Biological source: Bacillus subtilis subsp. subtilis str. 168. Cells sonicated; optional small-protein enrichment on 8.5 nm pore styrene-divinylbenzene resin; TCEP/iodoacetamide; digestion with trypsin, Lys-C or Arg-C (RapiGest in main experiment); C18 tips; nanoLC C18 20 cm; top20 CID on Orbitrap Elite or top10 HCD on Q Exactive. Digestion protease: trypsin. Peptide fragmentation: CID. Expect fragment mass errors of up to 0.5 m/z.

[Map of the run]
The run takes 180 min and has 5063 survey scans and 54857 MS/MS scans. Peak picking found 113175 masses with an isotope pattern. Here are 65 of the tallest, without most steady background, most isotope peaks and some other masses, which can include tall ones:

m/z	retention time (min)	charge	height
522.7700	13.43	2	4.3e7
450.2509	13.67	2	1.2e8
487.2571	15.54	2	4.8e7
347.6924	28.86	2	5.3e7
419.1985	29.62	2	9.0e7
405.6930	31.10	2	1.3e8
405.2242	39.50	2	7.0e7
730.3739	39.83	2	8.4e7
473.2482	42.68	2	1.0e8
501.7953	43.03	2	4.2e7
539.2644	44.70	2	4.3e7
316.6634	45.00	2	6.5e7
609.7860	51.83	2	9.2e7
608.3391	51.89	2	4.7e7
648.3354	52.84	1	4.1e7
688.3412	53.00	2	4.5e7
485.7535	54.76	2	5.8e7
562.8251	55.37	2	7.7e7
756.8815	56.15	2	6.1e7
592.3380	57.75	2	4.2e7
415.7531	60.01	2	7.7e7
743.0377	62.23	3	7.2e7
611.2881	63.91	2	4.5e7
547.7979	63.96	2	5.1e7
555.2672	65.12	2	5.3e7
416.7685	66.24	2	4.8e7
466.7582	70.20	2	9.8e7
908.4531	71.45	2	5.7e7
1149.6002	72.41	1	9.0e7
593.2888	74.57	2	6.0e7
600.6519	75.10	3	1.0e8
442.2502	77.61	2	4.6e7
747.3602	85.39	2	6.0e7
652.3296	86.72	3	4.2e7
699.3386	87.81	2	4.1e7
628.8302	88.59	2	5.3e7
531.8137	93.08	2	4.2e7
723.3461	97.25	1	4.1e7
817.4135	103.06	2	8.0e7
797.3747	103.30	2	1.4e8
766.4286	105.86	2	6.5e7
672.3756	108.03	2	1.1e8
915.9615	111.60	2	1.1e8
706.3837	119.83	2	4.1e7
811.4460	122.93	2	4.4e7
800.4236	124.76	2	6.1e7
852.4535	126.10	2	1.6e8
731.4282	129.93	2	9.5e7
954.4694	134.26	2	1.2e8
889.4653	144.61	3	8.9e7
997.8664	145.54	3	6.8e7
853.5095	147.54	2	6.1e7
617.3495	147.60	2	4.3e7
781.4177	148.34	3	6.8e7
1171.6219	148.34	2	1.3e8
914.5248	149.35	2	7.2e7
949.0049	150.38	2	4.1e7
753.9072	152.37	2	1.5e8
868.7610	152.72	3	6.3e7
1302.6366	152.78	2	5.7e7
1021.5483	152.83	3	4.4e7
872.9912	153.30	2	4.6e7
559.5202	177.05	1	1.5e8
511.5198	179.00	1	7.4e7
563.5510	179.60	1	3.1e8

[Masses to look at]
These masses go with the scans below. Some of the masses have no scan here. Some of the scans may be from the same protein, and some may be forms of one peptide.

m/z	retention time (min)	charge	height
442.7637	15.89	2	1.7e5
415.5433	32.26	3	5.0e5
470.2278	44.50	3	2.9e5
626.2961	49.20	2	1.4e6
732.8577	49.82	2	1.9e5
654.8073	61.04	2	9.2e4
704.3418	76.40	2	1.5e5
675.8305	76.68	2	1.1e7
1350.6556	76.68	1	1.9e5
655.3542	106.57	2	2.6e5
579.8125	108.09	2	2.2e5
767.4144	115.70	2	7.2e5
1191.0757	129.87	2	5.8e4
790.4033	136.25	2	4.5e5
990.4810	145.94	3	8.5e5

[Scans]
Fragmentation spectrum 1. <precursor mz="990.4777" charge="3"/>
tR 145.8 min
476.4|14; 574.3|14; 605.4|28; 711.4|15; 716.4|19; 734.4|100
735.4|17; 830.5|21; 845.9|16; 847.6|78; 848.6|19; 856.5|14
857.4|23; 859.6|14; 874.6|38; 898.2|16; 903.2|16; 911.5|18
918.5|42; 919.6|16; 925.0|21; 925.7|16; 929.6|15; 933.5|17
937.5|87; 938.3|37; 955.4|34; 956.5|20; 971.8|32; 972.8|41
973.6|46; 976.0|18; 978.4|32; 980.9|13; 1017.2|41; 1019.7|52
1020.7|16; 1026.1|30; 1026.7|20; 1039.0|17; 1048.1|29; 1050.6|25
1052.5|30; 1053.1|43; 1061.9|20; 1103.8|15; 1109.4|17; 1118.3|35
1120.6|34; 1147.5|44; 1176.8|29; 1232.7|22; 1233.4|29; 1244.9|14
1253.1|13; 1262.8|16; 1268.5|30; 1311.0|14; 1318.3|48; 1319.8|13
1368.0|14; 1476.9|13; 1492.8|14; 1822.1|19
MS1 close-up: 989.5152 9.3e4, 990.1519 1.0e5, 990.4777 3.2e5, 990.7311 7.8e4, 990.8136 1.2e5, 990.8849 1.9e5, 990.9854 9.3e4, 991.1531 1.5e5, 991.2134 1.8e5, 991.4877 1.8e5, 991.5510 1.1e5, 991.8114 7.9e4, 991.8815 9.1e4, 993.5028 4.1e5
Peptide matches:
1. AFINGNTGVVFGEWSEIQTAIEENQSK selected as M+1	85%
Source protein: 2,3,4,5-tetrahydropyridine-2,6-dicarboxylate N-acetyltransferase (dapH, O34981)
Annotated peaks:
- y4, 476.4
- y5, 605.4
- y6, 734.4
- y7, 847.6
- y8, 918.5
- y9, 1019.7
- y10, 1147.5
- y10++, 574.3
- y13, 1476.9
- y16++, 925.0
- y18++, 1048.1
- y21++, 1176.8
- b9, 874.6
- b10, 973.6
- b11, 1120.6
- b14, 1492.8
- b17, 1822.1
- b17++, 911.5
- b19++, 1026.1
- b20++, 1061.9
- b21++, 1118.3
- y6-H2O, 716.4
- y7-NH3, 830.5
- b9-H2O, 856.5
- b9-NH3, 857.4
- b19-H2O++, 1017.2
- y6 iso1, 735.4
- y7 iso1, 848.6
- y8 iso1, 919.6
- y9 iso1, 1020.7

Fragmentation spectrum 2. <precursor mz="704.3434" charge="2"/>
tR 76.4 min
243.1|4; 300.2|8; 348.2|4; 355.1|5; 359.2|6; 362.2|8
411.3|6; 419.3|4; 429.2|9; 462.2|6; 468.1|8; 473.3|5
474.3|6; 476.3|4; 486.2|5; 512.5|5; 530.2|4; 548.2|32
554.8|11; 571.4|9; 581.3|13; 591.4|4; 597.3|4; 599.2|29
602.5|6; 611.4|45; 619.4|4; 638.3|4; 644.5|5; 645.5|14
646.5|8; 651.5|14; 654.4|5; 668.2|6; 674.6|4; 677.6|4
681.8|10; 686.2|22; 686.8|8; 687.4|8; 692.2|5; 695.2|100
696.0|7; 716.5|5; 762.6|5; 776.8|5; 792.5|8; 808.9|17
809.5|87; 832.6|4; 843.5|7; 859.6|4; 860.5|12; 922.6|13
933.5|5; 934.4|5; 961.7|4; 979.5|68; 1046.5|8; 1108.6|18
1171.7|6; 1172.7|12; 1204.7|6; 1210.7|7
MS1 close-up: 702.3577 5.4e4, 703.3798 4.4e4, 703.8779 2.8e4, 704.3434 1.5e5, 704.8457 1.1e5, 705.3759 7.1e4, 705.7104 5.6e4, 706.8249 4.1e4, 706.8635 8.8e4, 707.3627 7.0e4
Peptide matches: no peptide assigned

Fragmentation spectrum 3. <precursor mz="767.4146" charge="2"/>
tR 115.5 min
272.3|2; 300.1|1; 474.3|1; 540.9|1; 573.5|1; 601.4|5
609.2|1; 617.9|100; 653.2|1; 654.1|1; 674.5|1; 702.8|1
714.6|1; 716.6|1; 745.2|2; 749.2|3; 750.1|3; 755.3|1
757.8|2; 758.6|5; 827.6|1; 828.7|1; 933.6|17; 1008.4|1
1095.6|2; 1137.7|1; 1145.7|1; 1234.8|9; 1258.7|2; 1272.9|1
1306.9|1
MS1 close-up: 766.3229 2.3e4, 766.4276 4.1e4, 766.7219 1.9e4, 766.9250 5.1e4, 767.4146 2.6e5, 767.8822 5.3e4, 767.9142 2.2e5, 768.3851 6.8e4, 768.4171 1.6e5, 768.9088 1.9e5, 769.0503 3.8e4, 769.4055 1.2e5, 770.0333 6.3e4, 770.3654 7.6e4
Peptide matches:
1. WLPGFPYQGVTIR	99%
Source protein: Penicillin-binding protein 4* (pbpE, P32959)
Annotated peaks:
- y8, 933.6
- y11, 1234.8
- y11++, 617.9
- b5, 601.4
- p-H2O++, 758.6

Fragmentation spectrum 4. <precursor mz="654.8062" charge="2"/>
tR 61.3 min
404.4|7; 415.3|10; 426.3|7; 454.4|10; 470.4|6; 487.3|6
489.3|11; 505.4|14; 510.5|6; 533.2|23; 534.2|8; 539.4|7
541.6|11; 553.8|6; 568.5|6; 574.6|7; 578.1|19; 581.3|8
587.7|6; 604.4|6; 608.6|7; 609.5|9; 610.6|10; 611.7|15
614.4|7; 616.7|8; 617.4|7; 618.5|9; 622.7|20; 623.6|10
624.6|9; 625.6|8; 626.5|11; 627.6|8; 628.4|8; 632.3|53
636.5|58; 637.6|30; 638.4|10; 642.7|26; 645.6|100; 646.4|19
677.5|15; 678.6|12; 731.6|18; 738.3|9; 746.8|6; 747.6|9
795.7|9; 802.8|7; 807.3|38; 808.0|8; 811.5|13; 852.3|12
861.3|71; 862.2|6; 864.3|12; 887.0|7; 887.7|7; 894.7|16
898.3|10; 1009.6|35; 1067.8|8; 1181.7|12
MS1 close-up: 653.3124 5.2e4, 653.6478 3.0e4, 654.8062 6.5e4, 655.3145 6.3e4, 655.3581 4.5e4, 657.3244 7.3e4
Peptide matches:
1. [+57.0215]-IEDYVVENDR	70%
Source protein: 2,3,4,5-tetrahydropyridine-2,6-dicarboxylate N-acetyltransferase (dapH, O34981), if the peptide is right
Annotated peaks:
- y3, 404.4
- y4, 533.2
- y5, 632.3
- y6, 731.6
- y7, 894.7
- y8, 1009.6
- y8++, 505.4
- b3, 415.3
- b4, 578.1
- b5, 677.5
- y5-H2O, 614.4
- p-H2O++, 645.6
- y4 iso1, 534.2

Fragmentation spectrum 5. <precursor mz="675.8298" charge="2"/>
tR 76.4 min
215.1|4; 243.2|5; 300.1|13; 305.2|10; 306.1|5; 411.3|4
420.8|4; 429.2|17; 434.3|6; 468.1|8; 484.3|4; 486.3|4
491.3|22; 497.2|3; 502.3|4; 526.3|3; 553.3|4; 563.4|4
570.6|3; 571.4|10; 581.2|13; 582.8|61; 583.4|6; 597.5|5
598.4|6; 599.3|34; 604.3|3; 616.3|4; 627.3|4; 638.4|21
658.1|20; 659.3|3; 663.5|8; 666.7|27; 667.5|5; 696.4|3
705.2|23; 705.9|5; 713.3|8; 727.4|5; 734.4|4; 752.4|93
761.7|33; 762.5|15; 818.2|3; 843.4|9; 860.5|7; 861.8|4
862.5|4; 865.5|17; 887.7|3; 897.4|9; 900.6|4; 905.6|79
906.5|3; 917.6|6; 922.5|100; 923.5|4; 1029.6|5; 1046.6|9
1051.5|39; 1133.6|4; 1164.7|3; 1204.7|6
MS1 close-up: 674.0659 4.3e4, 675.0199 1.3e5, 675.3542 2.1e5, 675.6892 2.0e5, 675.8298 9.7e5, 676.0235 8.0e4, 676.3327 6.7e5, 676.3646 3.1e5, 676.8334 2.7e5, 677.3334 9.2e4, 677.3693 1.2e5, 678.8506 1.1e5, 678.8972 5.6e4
Peptide matches:
1. GELEGINFGESAK	99%
Source protein: 2,3,4,5-tetrahydropyridine-2,6-dicarboxylate N-acetyltransferase (dapH, O34981)
Annotated peaks:
- y3, 305.2
- y4, 434.3
- y5, 491.3
- y6, 638.4
- y7, 752.4
- y8, 865.5
- y9, 922.5
- y10, 1051.5
- y10++, 526.3
- y11, 1164.7
- y11++, 582.8
- b3, 300.1
- b4, 429.2
- b5, 486.3
- b6, 599.3
- b7, 713.3
- b8, 860.5
- b9, 917.6
- b10, 1046.6
- b11, 1133.6
- b12, 1204.7
- y7-H2O, 734.4
- b4-H2O, 411.3
- b5-H2O, 468.1
- b6-H2O, 581.2
- b7-NH3, 696.4
- b8-NH3, 843.4
- b10-NH3, 1029.6
- a6, 571.4
- p-H2O++, 666.7
- y9 iso1, 923.5

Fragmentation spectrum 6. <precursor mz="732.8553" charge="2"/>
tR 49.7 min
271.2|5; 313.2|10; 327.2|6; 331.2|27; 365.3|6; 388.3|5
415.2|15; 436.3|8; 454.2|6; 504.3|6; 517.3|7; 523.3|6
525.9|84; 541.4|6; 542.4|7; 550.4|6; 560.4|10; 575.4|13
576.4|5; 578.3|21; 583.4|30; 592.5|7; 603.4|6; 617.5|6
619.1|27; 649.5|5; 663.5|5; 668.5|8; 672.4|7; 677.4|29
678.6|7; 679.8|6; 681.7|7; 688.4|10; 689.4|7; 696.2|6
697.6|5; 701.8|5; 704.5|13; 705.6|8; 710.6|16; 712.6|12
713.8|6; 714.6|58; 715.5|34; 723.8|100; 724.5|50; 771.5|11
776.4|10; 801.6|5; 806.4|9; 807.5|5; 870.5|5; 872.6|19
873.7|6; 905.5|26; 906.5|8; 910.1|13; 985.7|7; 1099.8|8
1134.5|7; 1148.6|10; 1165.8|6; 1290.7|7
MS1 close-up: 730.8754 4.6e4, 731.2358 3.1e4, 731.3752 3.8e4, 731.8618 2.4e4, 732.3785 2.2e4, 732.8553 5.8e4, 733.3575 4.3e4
Peptide matches:
1. [+57.0215]-IEDYVVENDRR	75%
Source protein: 2,3,4,5-tetrahydropyridine-2,6-dicarboxylate N-acetyltransferase (dapH, O34981), if the peptide is right
Annotated peaks:
- y2, 331.2
- y4, 560.4
- y8++, 525.9
- y9, 1165.8
- y9++, 583.4
- b3, 415.2
- b4, 578.3
- b5, 677.4
- b6, 776.4
- b7, 905.5
- b9, 1134.5
- b10, 1290.7
- y2-H2O, 313.2
- y4-H2O, 542.4
- y5-NH3, 672.4
- y6-NH3, 771.5
- y7-NH3, 870.5
- y9-NH3, 1148.6
- a4, 550.4
- a5, 649.5
- p-H2O++, 723.8
- b7 iso1, 906.5

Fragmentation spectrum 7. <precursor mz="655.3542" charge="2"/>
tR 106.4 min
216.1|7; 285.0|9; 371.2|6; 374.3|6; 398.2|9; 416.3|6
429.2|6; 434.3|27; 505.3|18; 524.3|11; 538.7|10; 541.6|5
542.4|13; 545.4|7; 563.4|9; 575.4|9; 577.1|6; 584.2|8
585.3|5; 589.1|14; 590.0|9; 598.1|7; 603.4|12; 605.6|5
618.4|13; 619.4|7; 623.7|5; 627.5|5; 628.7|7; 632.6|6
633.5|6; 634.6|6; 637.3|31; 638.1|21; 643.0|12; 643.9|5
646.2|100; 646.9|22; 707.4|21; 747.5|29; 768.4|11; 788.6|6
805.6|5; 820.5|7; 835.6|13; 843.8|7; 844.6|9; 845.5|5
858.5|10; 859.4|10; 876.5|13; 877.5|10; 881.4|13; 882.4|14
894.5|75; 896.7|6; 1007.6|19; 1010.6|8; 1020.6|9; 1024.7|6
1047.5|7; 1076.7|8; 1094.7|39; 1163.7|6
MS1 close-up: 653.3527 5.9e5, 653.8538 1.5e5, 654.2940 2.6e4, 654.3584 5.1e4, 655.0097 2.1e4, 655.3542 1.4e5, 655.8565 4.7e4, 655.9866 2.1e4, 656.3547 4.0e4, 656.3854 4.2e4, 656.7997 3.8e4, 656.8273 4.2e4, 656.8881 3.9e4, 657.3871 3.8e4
Peptide matches:
1. TNSLFELASLSK	99%
Source protein: Penicillin-binding protein 4* (pbpE, P32959)
Annotated peaks:
- y4, 434.3
- y5, 505.3
- y6, 618.4
- y7, 747.5
- y7++, 374.3
- y8, 894.5
- y9, 1007.6
- y10, 1094.7
- b2, 216.1
- b5, 563.4
- b11, 1163.7
- b4-H2O, 398.2
- b5-H2O, 545.4
- b7-NH3, 788.6
- b8-H2O, 858.5
- b8 or y8-H2O, 876.5
- b10 or y10-H2O, 1076.7
- p-H2O++, 646.2
- y6 iso1, 619.4

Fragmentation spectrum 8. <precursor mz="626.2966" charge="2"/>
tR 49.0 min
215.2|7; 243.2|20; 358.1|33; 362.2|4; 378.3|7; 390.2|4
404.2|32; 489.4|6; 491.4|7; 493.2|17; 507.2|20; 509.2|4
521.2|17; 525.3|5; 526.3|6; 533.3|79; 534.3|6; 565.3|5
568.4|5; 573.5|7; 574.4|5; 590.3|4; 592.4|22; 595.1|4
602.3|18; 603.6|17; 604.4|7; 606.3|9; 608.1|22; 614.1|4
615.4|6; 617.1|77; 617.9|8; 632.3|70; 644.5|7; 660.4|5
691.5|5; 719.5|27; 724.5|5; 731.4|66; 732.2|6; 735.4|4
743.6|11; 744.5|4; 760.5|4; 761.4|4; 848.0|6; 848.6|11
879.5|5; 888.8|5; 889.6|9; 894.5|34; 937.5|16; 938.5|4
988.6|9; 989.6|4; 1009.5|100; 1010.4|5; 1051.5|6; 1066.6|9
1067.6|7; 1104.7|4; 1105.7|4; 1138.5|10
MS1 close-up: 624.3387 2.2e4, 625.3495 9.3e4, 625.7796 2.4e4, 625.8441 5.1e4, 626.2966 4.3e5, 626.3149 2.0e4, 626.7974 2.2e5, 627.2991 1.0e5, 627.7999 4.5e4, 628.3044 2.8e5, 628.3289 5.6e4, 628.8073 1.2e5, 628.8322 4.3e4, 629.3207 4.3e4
Peptide matches:
1. IEDYVVENDR	99%
Source protein: 2,3,4,5-tetrahydropyridine-2,6-dicarboxylate N-acetyltransferase (dapH, O34981)
Annotated peaks:
- y3, 404.2
- y4, 533.3
- y5, 632.3
- y6, 731.4
- y7, 894.5
- y8, 1009.5
- y9, 1138.5
- b2, 243.2
- b3, 358.1
- b4, 521.2
- b6, 719.5
- b7, 848.6
- y5-NH3, 615.4
- b5-H2O, 602.3
- a2, 215.2
- a6, 691.5
- p-H2O++, 617.1
- y4 iso1, 534.3
- y6 iso1, 732.2
- y8 iso1, 1010.4

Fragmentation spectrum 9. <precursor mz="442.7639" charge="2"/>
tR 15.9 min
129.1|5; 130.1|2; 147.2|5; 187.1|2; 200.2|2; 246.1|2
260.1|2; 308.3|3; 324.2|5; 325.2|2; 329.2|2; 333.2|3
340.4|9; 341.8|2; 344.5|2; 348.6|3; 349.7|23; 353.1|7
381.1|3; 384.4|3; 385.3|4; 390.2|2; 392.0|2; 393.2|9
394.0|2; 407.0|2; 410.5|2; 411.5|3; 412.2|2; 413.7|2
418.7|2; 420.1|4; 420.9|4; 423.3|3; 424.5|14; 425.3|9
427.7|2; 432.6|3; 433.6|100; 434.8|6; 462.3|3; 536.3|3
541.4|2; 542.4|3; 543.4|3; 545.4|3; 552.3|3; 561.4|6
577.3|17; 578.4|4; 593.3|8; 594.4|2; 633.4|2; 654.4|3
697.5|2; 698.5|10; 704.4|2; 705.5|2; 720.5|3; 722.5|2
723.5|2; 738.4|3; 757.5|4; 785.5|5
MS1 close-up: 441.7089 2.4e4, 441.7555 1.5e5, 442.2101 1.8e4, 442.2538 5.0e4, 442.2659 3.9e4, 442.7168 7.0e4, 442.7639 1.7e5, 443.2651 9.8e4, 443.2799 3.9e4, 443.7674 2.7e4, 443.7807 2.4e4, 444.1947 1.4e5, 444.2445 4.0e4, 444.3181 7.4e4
Peptide matches: unassigned

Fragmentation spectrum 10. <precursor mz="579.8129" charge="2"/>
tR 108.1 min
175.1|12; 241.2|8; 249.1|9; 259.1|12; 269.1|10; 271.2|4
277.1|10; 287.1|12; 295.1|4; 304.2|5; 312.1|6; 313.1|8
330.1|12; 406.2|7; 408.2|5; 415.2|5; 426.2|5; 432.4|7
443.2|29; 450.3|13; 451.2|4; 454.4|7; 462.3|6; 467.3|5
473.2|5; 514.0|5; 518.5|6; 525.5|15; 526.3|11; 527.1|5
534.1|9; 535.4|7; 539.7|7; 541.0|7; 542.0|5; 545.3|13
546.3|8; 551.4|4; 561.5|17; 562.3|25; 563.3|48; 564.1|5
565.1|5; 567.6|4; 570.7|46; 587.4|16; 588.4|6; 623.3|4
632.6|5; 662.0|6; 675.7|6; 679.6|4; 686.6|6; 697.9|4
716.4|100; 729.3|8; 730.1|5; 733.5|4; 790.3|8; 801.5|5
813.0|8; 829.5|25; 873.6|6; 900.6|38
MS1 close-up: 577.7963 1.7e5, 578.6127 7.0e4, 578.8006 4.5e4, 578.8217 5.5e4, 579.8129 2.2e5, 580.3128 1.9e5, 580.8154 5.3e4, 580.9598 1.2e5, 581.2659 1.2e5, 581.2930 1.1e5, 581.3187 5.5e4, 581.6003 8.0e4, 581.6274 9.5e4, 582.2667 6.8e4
Peptide matches:
1. [+57.0215]-NSAIPMLDLK	30%
Source protein: 2,3,4,5-tetrahydropyridine-2,6-dicarboxylate N-acetyltransferase (dapH, O34981), if the peptide is right
Annotated peaks:
- y6, 716.4
- y7, 829.5
- y8, 900.6
- b2, 259.1
- b3, 330.1
- b4, 443.2
- b2-H2O, 241.2
- b3-H2O, 312.1
- b3-NH3, 313.1
- b4-NH3, 426.2
- p-H2O++, 570.7

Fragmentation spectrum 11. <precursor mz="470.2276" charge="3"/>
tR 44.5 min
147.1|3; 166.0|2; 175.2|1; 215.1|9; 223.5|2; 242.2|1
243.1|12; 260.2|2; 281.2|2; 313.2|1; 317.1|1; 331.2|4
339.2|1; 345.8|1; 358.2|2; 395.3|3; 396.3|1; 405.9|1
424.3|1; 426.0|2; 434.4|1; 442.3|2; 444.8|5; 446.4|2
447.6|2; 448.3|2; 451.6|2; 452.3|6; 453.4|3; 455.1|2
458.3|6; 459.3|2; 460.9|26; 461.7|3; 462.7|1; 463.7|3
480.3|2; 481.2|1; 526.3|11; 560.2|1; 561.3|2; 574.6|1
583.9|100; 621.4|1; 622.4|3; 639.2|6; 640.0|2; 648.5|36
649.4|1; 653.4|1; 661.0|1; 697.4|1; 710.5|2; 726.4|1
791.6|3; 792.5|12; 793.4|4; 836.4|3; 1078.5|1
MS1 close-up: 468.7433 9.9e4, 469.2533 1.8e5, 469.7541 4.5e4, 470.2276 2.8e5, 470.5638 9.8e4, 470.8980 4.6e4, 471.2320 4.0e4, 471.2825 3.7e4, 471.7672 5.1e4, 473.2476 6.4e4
Relative to scan 8, this peptide measures about 157.08 Da heavier. The peaks in common include that scan's b2 and b3. Moved by the same mass: that scan's y3 to 561.3 (y4 here).
Peptide matches:
1. IEDYVVEN[+0.9840]DRR	99%
Source protein: 2,3,4,5-tetrahydropyridine-2,6-dicarboxylate N-acetyltransferase (dapH, O34981)
Annotated peaks:
- y2, 331.2
- y3, 446.4
- y3++, 223.5
- y4, 561.3
- y4++, 281.2
- y6++, 395.3
- y7++, 444.8
- y8++, 526.3
- y9++, 583.9
- y10++, 648.5
- b2, 243.1
- b3, 358.2
- a2, 215.1

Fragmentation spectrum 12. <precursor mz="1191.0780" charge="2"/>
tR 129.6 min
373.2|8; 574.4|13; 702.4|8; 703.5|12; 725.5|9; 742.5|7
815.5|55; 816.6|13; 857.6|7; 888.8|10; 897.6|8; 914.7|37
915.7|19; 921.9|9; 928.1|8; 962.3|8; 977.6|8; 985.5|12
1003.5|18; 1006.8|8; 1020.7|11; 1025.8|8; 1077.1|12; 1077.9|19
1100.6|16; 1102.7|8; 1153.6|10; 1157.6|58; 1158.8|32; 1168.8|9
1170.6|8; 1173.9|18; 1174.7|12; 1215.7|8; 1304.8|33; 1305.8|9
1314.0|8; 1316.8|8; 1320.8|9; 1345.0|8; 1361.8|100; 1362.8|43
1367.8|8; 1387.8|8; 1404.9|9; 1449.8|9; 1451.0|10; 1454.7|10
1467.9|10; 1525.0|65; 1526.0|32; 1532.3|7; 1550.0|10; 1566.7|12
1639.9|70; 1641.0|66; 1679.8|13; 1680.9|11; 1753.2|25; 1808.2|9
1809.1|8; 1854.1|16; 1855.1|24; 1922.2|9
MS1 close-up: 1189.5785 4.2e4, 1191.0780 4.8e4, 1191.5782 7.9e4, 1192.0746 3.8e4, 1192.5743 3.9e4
Peptide matches:
1. LNNGETIDYGFGWVLQNSPEK	99%
Source protein: Penicillin-binding protein 4* (pbpE, P32959)
Annotated peaks:
- y3, 373.2
- y5, 574.4
- y6, 702.4
- y7, 815.5
- y8, 914.7
- y9, 1100.6
- y10, 1157.6
- y11, 1304.8
- y12, 1361.8
- y13, 1525.0
- y14, 1639.9
- y15, 1753.2
- y16, 1854.1
- y19++, 1077.9
- b7, 742.5
- b8, 857.6
- b9, 1020.7
- b13, 1467.9
- b14, 1566.7
- b15, 1679.8
- b16, 1808.2
- b17, 1922.2
- y8-NH3, 897.6
- b7-NH3, 725.5
- b9-NH3, 1003.5
- b13-H2O, 1449.8
- b14-NH3, 1550.0
- y7 iso1, 816.6
- y8 iso1, 915.7
- y10 iso1, 1158.8
- y11 iso1, 1305.8
- y12 iso1, 1362.8
- y13 iso1, 1526.0
- y14 iso1, 1641.0
- b15 iso1, 1680.9
- b16 iso1, 1809.1

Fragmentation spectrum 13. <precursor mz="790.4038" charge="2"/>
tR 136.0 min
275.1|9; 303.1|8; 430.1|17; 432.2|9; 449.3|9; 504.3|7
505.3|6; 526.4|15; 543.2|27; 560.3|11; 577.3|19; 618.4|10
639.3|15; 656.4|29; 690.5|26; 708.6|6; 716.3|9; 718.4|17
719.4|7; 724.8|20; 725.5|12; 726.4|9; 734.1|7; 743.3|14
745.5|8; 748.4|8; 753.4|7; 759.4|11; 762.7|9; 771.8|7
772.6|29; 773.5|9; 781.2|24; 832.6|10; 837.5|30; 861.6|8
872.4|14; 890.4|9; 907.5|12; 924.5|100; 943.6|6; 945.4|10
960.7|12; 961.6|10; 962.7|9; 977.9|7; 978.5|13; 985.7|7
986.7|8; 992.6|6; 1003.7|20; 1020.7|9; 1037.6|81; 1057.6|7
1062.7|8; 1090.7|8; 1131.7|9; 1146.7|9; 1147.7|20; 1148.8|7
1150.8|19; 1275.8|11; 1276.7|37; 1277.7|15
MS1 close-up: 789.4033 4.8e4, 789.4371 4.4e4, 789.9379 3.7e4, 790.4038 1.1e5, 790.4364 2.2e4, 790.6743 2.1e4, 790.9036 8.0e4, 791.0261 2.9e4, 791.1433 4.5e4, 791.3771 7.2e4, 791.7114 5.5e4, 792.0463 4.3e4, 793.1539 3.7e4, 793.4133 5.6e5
Peptide matches:
1. DANEIISFIQNSTK	99%
Source protein: 2,3,4,5-tetrahydropyridine-2,6-dicarboxylate N-acetyltransferase (dapH, O34981)
Annotated peaks:
- y4, 449.3
- y5, 577.3
- y6, 690.5
- y7, 837.5
- y8, 924.5
- y9, 1037.6
- y10, 1150.8
- b4, 430.1
- b5, 543.2
- b6, 656.4
- b7, 743.3
- b8, 890.4
- b9, 1003.7
- b10, 1131.7
- y4-NH3, 432.2
- y5-NH3, 560.3
- y8-NH3, 907.5
- b6-NH3, 639.3
- b8-H2O, 872.4

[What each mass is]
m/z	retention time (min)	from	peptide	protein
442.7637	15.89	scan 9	no label	-
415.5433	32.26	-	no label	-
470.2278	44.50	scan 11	IEDYVVEN[+0.9840]DRR	dapH
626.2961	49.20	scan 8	IEDYVVENDR	dapH
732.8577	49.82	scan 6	[+57.0215]-IEDYVVENDRR (uncertain)	dapH, if the peptide is right
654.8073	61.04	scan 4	[+57.0215]-IEDYVVENDR (uncertain)	dapH, if the peptide is right
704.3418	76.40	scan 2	no label	-
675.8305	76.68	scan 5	GELEGINFGESAK	dapH
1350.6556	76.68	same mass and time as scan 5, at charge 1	GELEGINFGESAK	dapH
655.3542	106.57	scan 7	TNSLFELASLSK	pbpE
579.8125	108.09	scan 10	[+57.0215]-NSAIPMLDLK (only a guess)	dapH, if the peptide is right
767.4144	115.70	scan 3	WLPGFPYQGVTIR	pbpE
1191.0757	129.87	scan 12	LNNGETIDYGFGWVLQNSPEK	pbpE
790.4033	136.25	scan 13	DANEIISFIQNSTK	dapH
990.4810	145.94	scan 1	AFINGNTGVVFGEWSEIQTAIEENQSK selected as M+1	dapH

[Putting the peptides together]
- Scans 1, 5, 8, 11 and 13: 5 peptides of 2,3,4,5-tetrahydropyridine-2,6-dicarboxylate N-acetyltransferase (dapH, O34981). These scans cover residues 5-18 and 28-78 of its 236 residues. Scans 4, 6 and 10 may belong here too.
- Scans 3, 7 and 12: 3 peptides of Penicillin-binding protein 4* (pbpE, P32959). These scans cover residues 53-64, 89-101 and 276-296 of its 451 residues.